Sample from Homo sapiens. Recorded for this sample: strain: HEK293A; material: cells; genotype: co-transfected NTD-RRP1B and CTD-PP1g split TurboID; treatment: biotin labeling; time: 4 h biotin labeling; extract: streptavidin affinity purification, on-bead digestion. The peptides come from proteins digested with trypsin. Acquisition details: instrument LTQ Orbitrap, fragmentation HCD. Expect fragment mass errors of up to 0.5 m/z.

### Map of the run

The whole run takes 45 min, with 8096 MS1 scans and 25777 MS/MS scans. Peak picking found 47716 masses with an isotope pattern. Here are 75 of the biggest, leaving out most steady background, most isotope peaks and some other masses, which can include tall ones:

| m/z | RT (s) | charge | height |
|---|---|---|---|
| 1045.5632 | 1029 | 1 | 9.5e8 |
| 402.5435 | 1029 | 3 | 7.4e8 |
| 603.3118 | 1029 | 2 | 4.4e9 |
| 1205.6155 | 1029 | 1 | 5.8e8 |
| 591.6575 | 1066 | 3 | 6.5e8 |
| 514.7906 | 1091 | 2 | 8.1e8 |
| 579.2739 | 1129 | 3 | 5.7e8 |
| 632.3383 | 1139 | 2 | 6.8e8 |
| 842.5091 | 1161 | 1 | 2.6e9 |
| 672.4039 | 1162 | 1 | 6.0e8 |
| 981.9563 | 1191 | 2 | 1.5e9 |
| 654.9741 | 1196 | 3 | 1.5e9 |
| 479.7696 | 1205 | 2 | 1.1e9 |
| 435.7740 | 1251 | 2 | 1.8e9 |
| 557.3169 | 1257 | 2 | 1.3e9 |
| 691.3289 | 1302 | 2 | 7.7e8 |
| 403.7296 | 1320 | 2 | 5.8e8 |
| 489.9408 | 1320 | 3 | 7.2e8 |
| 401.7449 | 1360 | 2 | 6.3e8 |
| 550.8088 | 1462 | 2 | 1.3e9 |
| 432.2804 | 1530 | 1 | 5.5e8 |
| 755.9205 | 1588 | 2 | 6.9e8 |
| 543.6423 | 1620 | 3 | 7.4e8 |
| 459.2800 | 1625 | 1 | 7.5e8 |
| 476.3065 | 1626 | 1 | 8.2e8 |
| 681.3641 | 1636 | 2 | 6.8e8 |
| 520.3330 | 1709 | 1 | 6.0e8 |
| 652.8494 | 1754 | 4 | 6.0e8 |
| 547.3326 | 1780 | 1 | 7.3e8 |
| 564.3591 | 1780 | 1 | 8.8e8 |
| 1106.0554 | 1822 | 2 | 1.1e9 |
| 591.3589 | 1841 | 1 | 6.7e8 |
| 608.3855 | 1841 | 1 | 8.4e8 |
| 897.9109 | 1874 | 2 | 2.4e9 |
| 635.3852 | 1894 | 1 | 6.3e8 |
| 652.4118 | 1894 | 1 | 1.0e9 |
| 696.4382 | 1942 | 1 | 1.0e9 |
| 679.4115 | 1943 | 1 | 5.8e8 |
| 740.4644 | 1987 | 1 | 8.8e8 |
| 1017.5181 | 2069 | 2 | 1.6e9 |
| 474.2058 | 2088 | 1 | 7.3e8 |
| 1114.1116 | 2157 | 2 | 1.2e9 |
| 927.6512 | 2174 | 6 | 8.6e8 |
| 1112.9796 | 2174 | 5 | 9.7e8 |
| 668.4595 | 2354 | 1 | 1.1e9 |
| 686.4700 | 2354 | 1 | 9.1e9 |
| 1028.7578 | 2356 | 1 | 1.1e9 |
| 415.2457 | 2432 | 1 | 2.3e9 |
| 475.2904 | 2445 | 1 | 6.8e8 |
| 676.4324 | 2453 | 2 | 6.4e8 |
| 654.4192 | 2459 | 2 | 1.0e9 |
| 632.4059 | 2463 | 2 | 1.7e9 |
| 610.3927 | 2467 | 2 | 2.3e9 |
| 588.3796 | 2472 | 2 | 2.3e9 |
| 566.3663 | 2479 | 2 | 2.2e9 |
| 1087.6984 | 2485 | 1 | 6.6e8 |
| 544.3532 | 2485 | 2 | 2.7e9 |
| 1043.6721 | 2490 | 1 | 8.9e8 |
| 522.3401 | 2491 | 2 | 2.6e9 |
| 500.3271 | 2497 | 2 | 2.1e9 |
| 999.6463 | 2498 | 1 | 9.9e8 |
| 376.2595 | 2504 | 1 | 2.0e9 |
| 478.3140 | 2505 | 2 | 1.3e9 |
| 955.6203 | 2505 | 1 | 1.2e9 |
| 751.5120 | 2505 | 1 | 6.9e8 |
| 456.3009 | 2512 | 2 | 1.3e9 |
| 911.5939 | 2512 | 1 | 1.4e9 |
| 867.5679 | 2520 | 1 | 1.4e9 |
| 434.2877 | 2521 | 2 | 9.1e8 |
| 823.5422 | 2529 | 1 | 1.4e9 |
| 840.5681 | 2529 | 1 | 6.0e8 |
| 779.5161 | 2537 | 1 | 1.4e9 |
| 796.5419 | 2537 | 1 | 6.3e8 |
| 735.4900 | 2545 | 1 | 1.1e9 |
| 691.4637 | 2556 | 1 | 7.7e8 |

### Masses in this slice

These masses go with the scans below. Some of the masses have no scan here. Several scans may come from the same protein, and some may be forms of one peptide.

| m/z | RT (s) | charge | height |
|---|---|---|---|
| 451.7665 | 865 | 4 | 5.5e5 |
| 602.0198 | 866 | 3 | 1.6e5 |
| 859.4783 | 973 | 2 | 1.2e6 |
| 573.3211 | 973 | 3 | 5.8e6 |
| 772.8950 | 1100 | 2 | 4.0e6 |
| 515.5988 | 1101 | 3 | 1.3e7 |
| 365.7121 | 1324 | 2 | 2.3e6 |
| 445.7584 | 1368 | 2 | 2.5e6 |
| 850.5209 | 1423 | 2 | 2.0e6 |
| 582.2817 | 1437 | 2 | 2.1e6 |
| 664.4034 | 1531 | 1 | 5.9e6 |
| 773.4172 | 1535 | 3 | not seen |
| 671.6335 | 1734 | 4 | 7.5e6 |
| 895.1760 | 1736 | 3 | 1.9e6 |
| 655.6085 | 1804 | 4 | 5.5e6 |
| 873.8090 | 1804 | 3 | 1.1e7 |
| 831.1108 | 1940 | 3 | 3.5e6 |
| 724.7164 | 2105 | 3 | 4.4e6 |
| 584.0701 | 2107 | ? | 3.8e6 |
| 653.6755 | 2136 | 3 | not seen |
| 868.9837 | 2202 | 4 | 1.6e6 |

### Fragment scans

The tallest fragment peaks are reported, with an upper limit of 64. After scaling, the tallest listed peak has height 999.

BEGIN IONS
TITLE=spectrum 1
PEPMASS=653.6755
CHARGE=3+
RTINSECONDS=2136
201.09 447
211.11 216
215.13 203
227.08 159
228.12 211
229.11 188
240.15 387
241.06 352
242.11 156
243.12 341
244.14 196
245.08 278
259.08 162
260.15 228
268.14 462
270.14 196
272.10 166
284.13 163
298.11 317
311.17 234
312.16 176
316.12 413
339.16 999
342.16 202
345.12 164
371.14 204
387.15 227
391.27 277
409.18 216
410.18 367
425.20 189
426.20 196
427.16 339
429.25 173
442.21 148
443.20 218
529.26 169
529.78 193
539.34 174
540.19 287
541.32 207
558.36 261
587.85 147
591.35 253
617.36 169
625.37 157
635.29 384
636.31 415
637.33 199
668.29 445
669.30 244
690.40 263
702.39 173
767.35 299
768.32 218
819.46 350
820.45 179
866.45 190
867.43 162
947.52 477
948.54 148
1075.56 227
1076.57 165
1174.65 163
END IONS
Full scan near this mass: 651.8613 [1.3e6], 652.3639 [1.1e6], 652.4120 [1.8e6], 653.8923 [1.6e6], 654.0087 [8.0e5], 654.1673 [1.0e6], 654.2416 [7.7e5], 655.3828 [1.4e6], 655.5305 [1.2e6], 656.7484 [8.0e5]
Plausible peptides:
1) QGEELEVVQKEVAEMLK	confident, 99%
Assigned peaks:
y2: 260.15
b3-NH3: 298.11
y3: 391.27
y7^2: 410.18
b4-H2O: 426.20
b4-NH3: 427.16
b8^2: 443.20
a5 or y9-H2O^2: 529.26
b5-H2O: 539.34
y10^2: 587.85
y5: 591.35
b11^2: 635.29
b6-H2O: 668.29
y6: 690.40
b7-H2O: 767.35
y7: 819.46
y7+i: 820.45
b8-H2O: 866.45
y8: 947.52
y8+i: 948.54
y9: 1075.56
y9+i: 1076.57
y10: 1174.65

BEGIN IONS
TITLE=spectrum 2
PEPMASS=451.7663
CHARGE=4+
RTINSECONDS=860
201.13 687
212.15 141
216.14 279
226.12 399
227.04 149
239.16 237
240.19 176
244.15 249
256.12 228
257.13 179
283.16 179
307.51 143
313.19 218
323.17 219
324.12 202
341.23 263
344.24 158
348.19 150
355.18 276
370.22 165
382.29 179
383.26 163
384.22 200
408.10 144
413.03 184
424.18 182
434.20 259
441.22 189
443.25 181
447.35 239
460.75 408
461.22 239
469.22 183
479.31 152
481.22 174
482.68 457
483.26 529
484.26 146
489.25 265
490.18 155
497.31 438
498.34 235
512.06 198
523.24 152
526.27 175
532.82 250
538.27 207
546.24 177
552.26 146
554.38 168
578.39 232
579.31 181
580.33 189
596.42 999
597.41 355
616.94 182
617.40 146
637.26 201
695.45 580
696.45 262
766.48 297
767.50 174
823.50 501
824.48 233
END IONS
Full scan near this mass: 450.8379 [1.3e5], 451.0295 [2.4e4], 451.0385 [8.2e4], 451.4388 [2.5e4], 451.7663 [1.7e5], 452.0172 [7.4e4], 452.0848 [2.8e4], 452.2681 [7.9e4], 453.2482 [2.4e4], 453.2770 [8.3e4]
Plausible peptides:
1) EVSKKPASGPGAVVRPPK	confident, 99%
Assigned peaks:
a2: 201.13
y2-H2O: 226.12
y2: 244.15
y3-H2O: 323.17
y3: 341.23
y9^2: 460.75
y4-H2O: 479.31
y10^2: 489.25
y4: 497.31
y11^2: 532.82
y5-H2O: 578.39
y5: 596.42
y5+i: 597.41
y13^2: 616.94
y6: 695.45
y6+i: 696.45
y7: 766.48
y7+i: 767.50
y8: 823.50
y8+i: 824.48

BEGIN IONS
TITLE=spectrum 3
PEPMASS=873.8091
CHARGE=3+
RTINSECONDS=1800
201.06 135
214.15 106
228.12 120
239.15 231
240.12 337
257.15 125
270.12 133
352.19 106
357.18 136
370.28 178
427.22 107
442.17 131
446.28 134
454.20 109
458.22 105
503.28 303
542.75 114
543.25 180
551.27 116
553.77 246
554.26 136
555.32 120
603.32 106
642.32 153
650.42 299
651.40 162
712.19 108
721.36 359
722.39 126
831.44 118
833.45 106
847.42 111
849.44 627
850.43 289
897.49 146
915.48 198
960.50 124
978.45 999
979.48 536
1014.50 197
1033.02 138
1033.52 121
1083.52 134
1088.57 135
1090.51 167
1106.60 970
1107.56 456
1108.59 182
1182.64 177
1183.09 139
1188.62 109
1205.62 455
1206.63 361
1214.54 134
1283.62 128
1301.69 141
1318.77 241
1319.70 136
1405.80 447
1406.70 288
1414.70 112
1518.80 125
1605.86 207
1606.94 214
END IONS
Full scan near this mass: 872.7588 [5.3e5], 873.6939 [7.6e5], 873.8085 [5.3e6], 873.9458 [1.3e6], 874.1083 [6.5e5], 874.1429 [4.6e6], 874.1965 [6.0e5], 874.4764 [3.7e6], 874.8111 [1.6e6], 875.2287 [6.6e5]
Plausible peptides:
1) KQLGQSEGSVSLSLVKEQAFGGLTR	confident, 99%
Assigned peaks:
b4^2: 214.15
b2-H2O: 239.15
b2-NH3: 240.12
b2: 257.15
b3-H2O: 352.19
b3: 370.28
b4: 427.22
y4: 446.28
b9^2: 458.22
y5: 503.28
b11^2: 551.27
y10^2: 553.77
y11^2: 603.32
b6: 642.32
y6: 650.42
y7: 721.36
y7+i: 722.39
y8-H2O or y24^3: 831.44
y8: 849.44
y8+i: 850.43
b9-H2O: 897.49
b9: 915.48
y9-H2O: 960.50
y9: 978.45
y9+i: 979.48
b10: 1014.50
y20^2: 1033.02
b11-H2O: 1083.52
y10: 1106.60
y10+i: 1107.56
y11-NH3: 1188.62
y11: 1205.62
y11+i: 1206.63
b12: 1214.54
b13-H2O: 1283.62
b13: 1301.69
y12: 1318.77
y12+i: 1319.70
y13: 1405.80
y13+i: 1406.70
b14: 1414.70
y14: 1518.80
y15: 1605.86
y15+i: 1606.94

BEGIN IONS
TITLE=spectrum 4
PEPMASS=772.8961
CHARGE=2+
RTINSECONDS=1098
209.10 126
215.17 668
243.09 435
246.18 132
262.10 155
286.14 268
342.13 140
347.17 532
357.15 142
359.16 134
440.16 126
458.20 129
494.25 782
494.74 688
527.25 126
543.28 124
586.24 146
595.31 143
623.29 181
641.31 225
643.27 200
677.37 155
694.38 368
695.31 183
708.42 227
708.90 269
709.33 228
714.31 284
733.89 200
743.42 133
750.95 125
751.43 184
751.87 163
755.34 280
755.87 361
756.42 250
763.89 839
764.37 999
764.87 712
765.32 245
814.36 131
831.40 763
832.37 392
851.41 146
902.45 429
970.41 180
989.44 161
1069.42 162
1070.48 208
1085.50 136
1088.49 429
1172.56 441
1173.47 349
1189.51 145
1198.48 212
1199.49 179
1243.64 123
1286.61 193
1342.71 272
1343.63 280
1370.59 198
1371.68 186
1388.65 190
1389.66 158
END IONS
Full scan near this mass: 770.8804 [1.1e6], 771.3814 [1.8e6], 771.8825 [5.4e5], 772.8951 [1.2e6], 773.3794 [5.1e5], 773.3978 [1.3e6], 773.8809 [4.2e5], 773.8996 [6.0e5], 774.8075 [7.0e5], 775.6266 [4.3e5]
Plausible peptides:
1) EILSDRHAFETAR	confident, 99%
Assigned peaks:
a2: 215.17
b2: 243.09
y2: 246.18
y3: 347.17
y4-H2O: 458.20
y8^2: 494.25
y10^2: 595.31
y5: 623.29
y6: 694.38
y6+i: 695.31
y12^2: 708.42
b6: 714.31
precursor-H2O^2: 763.89
y7-NH3: 814.36
y7: 831.40
y7+i: 832.37
b7: 851.41
y8-NH3: 970.41
b9: 1069.42
y9-NH3: 1085.50
y10-NH3: 1172.56
y10-NH3+i: 1173.47
y10: 1189.51
b10: 1198.48
b10+i: 1199.49
b12: 1370.59
b12+i: 1371.68

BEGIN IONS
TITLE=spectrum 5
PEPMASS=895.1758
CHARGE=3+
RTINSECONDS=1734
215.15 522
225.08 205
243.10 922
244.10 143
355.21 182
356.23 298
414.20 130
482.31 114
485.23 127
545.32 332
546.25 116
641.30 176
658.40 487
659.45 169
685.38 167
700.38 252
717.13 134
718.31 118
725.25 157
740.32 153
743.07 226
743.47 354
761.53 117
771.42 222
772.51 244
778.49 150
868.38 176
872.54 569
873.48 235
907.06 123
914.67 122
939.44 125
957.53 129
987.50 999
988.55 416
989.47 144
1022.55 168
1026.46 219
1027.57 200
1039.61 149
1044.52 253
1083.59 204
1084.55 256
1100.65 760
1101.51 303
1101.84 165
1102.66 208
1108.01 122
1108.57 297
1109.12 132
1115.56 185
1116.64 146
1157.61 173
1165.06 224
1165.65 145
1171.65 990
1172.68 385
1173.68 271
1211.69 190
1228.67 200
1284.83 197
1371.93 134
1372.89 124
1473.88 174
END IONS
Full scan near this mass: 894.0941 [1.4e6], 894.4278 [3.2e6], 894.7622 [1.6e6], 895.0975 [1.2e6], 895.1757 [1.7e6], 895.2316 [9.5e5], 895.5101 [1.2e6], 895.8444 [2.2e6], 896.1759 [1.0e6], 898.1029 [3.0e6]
Plausible peptides:
1) ELIIGDRQTGKTSIAIDTIINQKR	confident, 99%
Assigned peaks:
a2: 215.15
b2-H2O: 225.08
b2: 243.10
b3: 356.23
y3-NH3: 414.20
y4: 545.32
y4+i: 546.25
b6: 641.30
y5: 658.40
y5+i: 659.45
b13^2: 700.38
y6: 771.42
y7: 872.54
y7+i: 873.48
y8: 987.50
y8+i: 988.55
y18^2: 1022.55
b9: 1026.46
b10: 1083.59
y9: 1100.65
y9+i: 1101.51
y20^2: 1108.57
y21^2: 1165.06
y10: 1171.65
y10+i: 1172.68
b11: 1211.69
y11: 1284.83

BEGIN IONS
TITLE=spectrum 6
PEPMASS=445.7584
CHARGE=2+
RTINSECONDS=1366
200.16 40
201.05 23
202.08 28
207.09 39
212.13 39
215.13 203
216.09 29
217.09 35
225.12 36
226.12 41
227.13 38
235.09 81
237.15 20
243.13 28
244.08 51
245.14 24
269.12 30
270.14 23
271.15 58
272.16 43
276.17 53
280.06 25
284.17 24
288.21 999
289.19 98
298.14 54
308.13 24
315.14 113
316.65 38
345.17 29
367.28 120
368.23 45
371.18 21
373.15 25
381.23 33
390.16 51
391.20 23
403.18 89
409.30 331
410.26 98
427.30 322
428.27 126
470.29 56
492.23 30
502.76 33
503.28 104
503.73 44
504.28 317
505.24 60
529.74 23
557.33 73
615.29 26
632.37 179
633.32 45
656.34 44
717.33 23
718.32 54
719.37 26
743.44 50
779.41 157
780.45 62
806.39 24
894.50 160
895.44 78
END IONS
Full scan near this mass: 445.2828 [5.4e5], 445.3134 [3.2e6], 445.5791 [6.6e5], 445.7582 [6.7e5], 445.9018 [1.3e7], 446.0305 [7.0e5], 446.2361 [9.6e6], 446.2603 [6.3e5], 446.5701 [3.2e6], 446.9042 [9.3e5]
Plausible peptides:
1) FSVSPVVR	probable, 85%
2) FQDLVLR	unlikely, 10%
The evidence is split between these peptides.
Assigned peaks for the leading candidate:
a2: 207.09
b2-H2O: 217.09
b2: 235.09
y3: 373.15
b4-H2O: 403.18
y4: 470.29
y5: 557.33
y6: 656.34
y7: 743.44

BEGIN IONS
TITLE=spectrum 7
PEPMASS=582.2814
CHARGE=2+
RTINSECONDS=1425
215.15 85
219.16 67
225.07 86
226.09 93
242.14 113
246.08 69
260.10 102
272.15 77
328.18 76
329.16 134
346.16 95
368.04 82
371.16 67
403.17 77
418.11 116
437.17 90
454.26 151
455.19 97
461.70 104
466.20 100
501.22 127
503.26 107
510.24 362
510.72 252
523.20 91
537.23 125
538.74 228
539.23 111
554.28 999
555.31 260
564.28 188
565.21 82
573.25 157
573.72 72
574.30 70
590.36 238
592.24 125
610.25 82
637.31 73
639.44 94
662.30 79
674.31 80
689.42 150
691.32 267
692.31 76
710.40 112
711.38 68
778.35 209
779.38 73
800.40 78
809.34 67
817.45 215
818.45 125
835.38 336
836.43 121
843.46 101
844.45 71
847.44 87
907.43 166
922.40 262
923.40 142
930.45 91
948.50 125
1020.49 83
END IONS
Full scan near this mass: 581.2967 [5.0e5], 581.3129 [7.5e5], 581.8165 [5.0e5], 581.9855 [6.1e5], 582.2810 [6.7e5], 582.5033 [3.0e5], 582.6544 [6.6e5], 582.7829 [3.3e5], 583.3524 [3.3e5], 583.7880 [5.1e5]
Plausible peptides:
1) SGPHGPGTSGGPR	confident, 99%
Assigned peaks:
b3: 242.14
y2: 272.15
y3: 329.16
y10^2: 461.70
y11^2: 510.24
y12^2: 538.74
precursor-H2O^2: 573.25
b7: 590.36
b8-NH3: 674.31
b8: 691.32
b8+i: 692.31
y8-H2O: 710.40
b9: 778.35
b9+i: 779.38
b10-H2O: 817.45
b10-H2O+i: 818.45
b10: 835.38
b10+i: 836.43
y10: 922.40
y10+i: 923.40

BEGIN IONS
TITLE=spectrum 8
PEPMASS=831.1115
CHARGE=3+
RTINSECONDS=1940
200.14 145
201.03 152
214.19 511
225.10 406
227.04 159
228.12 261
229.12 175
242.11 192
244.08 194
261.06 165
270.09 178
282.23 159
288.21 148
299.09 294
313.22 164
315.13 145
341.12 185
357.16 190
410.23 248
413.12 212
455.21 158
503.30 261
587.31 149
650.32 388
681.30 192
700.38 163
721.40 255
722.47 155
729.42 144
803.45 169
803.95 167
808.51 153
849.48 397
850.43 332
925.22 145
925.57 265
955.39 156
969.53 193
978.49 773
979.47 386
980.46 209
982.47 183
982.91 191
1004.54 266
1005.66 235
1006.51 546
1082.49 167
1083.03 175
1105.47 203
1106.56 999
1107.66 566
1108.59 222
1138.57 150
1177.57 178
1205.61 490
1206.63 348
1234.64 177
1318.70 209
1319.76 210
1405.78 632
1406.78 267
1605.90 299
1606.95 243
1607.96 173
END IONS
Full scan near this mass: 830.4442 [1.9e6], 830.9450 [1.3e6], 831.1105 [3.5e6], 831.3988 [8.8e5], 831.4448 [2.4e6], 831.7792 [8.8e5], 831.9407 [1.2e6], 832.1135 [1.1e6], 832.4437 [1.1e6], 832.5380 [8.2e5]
Against scan 3, the neutral mass is about 128.09 Da lighter. Shared peaks include scan 3's y7, y8, y9, y10, y11, y12, y13 and y15. Moved by the same mass: scan 3's b3 to 242.11 (b2 here), b4 to 299.09 (b3 here).
Plausible peptides:
1) QLGQSEGSVSLSLVKEQAFGGLTR	confident, 99%
Assigned peaks:
a2: 214.19
b2-NH3: 225.10
b2: 242.11
b3-NH3: 282.23
b3: 299.09
b4-NH3: 410.23
y5: 503.30
b12^2: 587.31
y6: 650.32
b7: 700.38
y7: 721.40
y7+i: 722.47
y15^2: 803.45
y8: 849.48
y18^2: 925.22
b10-H2O: 955.39
y9: 978.49
y9+i: 979.47
y10: 1106.56
y10+i: 1107.66
y11: 1205.61
y11+i: 1206.63
y12: 1318.70
y12+i: 1319.76
y13: 1405.78
y13+i: 1406.78
y15: 1605.90
y15+i: 1606.95

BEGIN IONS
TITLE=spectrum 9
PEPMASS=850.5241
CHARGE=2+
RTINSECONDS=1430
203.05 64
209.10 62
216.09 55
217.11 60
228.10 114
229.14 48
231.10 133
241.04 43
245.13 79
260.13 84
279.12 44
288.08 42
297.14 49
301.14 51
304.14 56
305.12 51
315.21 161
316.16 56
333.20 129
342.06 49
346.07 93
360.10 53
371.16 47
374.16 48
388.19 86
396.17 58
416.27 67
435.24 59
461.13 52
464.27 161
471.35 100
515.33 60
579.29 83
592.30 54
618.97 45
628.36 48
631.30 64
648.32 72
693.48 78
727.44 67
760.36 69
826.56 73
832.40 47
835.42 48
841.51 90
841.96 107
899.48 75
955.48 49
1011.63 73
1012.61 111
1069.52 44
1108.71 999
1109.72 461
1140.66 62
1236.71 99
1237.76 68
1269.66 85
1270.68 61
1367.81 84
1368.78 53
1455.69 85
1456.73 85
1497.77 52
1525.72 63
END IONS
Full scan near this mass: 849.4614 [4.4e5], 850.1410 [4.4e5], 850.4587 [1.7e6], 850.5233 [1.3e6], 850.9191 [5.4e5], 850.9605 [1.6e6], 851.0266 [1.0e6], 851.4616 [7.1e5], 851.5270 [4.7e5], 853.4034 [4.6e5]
Plausible peptides:
1) GKFMKPGKVVLVLAGR	confident, 99%
Assigned peaks:
b3-H2O: 315.21
b3: 333.20
y4: 416.27
b4: 464.27
y5: 515.33
b5: 592.30
y12^2: 618.97
y6: 628.36
y7: 727.44
y8: 826.56
precursor-H2O^2: 841.51
b9-H2O: 955.48
y10: 1011.63
y11: 1108.71
y11+i: 1109.72
y12: 1236.71
y12+i: 1237.76
y13: 1367.81
y13+i: 1368.78

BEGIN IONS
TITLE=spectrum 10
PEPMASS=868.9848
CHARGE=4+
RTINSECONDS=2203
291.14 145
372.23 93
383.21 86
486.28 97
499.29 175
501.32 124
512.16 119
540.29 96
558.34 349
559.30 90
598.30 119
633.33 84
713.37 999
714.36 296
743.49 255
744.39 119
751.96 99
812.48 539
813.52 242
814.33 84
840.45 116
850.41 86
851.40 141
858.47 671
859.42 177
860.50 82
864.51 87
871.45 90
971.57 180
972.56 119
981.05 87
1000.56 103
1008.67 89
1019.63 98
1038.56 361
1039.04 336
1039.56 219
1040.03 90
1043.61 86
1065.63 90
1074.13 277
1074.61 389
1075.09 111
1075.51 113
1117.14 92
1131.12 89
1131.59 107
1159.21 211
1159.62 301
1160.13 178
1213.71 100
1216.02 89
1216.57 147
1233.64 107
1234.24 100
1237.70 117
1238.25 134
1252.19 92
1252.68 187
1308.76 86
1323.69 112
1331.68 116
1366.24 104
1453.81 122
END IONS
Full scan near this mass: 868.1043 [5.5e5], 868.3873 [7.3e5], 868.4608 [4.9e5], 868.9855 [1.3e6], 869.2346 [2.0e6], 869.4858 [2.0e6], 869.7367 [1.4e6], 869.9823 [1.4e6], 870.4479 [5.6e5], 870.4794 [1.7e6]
Plausible peptides:
1) RTGAIVDVPVGEELLGRVVDALGNAIDGKGPIGSK	confident, 99%
Assigned peaks:
y3: 291.14
y8^2: 372.23
y10^2: 486.28
b5: 499.29
y5: 501.32
y6-H2O: 540.29
y6: 558.34
y6+i: 559.30
b6 or b12^2: 598.30
b7: 713.37
b7+i: 714.36
y8: 743.49
y8+i: 744.39
b8: 812.48
b8+i: 813.52
y9-H2O: 840.45
y9: 858.47
y9+i: 859.42
precursor-H2O^4: 864.51
y10: 971.57
y10+i: 972.56
b19^2: 981.05
b10: 1008.67
b20^2: 1038.56
b11: 1065.63
b21^2: 1074.13
b22^2 or y23-H2O^2: 1131.12
b23^2: 1159.62
y13: 1213.71
y25^2: 1233.64
b13: 1323.69

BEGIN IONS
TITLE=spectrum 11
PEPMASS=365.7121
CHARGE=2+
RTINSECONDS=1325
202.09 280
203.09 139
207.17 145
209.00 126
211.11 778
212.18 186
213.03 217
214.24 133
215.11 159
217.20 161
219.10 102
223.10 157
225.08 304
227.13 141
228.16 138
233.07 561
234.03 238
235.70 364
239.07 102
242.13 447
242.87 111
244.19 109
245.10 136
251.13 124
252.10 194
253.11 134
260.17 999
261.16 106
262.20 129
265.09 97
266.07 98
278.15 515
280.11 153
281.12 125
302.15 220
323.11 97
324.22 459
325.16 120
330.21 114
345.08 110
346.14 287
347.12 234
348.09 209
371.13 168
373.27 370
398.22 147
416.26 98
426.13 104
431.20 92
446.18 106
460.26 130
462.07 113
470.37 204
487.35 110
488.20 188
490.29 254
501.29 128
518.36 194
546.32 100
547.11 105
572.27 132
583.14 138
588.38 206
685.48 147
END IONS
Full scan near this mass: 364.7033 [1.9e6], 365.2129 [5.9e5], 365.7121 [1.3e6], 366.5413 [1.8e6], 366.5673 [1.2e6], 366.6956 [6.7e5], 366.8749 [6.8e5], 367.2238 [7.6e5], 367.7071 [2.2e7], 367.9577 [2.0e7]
Plausible peptides: unknown

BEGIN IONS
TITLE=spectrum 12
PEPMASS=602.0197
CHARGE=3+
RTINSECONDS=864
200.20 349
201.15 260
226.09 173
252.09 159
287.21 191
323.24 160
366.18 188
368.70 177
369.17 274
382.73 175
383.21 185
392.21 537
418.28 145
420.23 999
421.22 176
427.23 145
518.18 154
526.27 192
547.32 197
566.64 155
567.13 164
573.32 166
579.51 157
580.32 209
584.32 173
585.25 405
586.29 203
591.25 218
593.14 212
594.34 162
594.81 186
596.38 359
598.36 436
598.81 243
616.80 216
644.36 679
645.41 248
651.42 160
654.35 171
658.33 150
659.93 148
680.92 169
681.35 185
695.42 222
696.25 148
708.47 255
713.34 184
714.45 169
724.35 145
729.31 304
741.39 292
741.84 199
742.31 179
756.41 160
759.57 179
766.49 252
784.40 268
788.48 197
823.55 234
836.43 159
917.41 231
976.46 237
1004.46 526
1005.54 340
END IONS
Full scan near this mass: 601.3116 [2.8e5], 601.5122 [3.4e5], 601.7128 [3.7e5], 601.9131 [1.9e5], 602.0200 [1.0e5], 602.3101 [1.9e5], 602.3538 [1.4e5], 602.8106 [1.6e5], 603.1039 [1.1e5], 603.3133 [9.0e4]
Same neutral mass as scan 2, in a different charge state and at about the same time. Recurring here: scan 2's y5, y6, y7, y8 and y13^2.
Plausible peptides:
1) EVSKKPASGPGAVVRPPK	probable, 90%
Assigned peaks:
y3-H2O: 323.24
b4-NH3: 427.23
y5: 596.38
y13^2: 616.80
b6-H2O: 651.42
b14^2: 654.35
y14^2: 680.92
y6: 695.42
y7: 766.49
y16^2: 788.48
y8: 823.55

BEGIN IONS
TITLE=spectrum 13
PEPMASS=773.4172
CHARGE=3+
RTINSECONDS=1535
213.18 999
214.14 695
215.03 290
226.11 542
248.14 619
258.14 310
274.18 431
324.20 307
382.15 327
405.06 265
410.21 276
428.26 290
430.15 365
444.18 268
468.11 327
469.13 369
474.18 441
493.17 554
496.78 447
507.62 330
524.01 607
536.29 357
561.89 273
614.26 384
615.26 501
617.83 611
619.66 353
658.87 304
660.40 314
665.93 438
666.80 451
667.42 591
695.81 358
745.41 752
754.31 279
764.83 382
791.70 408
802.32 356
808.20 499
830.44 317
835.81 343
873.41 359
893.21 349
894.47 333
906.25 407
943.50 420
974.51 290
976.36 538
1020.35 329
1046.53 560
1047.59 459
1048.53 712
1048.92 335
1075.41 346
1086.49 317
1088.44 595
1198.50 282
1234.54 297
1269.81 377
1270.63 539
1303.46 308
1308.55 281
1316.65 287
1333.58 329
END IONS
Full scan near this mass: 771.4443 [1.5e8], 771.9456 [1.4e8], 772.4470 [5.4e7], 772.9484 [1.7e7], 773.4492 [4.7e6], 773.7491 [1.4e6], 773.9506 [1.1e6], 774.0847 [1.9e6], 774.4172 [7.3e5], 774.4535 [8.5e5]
Plausible peptides: not identified

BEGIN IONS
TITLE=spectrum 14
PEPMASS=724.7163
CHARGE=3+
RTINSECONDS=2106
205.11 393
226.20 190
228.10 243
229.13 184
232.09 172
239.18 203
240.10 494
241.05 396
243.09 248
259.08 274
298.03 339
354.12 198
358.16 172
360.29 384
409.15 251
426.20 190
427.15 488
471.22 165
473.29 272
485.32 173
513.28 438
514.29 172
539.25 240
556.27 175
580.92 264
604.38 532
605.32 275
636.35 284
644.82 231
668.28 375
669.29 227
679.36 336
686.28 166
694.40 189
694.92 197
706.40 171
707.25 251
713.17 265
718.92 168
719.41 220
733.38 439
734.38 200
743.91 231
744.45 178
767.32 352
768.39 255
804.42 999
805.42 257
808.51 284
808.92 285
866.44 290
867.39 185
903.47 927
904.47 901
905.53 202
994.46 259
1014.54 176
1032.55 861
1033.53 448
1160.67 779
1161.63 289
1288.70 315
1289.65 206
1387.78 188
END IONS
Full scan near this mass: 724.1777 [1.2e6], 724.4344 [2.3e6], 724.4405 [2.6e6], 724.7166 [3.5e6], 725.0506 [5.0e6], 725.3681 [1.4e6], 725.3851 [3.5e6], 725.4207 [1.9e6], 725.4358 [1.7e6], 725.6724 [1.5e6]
Compared with scan 1, the neutral mass is about 213.12 Da heavier. Shifted by that mass: that scan's y2 to 473.29 (y4 here), y3 to 604.38 (y5 here), y5 to 804.42 (y7 here), y6 to 903.47 (y8 here), y7 to 1032.55 (y9 here).
Plausible peptides:
1) QGEELEVVQKEVAEMLKGR	confident, 99%
Assigned peaks:
y2: 232.09
y3: 360.29
b4-H2O: 426.20
b4-NH3: 427.15
y4: 473.29
b5-H2O: 539.25
y10^2: 580.92
y5: 604.38
y5+i: 605.32
y11^2: 644.82
b6-H2O: 668.28
b6: 686.28
y12^2: 694.40
precursor-H2O^3: 718.92
y6: 733.38
y6+i: 734.38
y13^2: 743.91
b7-H2O: 767.32
y7: 804.42
y7+i: 805.42
y14^2: 808.92
b8-H2O: 866.44
y8: 903.47
b9-H2O or y17^2: 994.46
y9: 1032.55
y9+i: 1033.53
y10: 1160.67
y10+i: 1161.63
y11: 1288.70
y11+i: 1289.65
y12: 1387.78

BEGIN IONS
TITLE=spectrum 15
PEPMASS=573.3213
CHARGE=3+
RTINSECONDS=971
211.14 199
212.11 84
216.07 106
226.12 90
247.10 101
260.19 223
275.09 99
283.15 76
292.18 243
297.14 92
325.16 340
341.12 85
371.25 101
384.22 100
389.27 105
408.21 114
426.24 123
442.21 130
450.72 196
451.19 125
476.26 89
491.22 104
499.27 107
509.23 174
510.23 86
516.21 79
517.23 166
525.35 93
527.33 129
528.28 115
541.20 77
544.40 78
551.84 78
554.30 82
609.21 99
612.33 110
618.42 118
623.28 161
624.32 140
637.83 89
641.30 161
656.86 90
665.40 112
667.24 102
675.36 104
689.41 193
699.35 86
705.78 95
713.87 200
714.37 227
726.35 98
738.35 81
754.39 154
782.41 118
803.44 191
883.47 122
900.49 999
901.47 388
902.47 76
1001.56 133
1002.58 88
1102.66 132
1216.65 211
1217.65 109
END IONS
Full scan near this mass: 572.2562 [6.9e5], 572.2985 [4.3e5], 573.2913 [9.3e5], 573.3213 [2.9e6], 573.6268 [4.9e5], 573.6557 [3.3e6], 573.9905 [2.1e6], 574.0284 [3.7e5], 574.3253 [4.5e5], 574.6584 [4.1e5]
Plausible peptides:
1) YKPLNTTPNATKEIK	confident, 99%
Assigned peaks:
y2: 260.19
b2-NH3: 275.09
b2: 292.18
y3-H2O or b3-H2O: 371.25
y3: 389.27
y8^2: 450.72
y4: 517.23
y10^2: 551.84
y5: 618.42
y12^2 or b12^2: 665.40
y6: 689.41
b6-H2O: 699.35
y13^2: 714.37
y7: 803.44
y8-NH3: 883.47
y8: 900.49
y8+i: 901.47
y9: 1001.56
y9+i: 1002.58
y10: 1102.66
y11: 1216.65
y11+i: 1217.65

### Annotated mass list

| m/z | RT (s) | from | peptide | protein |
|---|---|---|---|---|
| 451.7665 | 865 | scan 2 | EVSKKPASGPGAVVRPPK | REXO4 |
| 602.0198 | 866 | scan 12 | EVSKKPASGPGAVVRPPK | REXO4 |
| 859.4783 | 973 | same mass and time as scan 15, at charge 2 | YKPLNTTPNATKEIK | PPP1R10 |
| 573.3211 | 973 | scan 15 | YKPLNTTPNATKEIK | PPP1R10 |
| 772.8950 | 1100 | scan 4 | EILSDRHAFETAR | PPP1R10 |
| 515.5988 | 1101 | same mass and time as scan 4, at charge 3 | EILSDRHAFETAR | PPP1R10 |
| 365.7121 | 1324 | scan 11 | unknown | - |
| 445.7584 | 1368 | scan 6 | FSVSPVVR | - |
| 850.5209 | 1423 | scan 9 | GKFMKPGKVVLVLAGR | RPL27 |
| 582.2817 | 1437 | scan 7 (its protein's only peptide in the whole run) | SGPHGPGTSGGPR | DELE1 (rests on one peptide) |
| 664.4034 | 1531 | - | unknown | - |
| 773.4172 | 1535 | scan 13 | unknown | - |
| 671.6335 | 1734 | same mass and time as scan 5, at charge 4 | ELIIGDRQTGKTSIAIDTIINQKR | ATP5F1A |
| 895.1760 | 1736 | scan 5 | ELIIGDRQTGKTSIAIDTIINQKR | ATP5F1A |
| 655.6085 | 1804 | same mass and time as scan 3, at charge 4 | KQLGQSEGSVSLSLVKEQAFGGLTR | REXO4 |
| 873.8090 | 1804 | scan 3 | KQLGQSEGSVSLSLVKEQAFGGLTR | REXO4 |
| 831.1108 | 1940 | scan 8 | QLGQSEGSVSLSLVKEQAFGGLTR | REXO4 |
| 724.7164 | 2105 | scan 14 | QGEELEVVQKEVAEMLKGR | REXO4 |
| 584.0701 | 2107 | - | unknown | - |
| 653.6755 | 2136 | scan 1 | QGEELEVVQKEVAEMLK | REXO4 |
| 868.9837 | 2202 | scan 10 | RTGAIVDVPVGEELLGRVVDALGNAIDGKGPIGSK | ATP5F1A |

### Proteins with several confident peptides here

- Scans 1, 2, 3, 8, 12 and 14: 5 peptides of RNA exonuclease 4 (REXO4, Q9GZR2). These scans cover residues 44-61, 218-242 and 303-321 of its 422 residues.
- Scans 4 and 15: 2 peptides of Serine/threonine-protein phosphatase 1 regulatory subunit 10 (PPP1R10, Q96QC0). These scans cover residues 263-277 and 436-448 of its 940 residues.
- Scans 5 and 10: 2 peptides of ATP synthase F(1) complex subunit alpha, mitochondrial (ATP5F1A, P25705). These scans cover residues 133-167 and 208-231 of its 553 residues.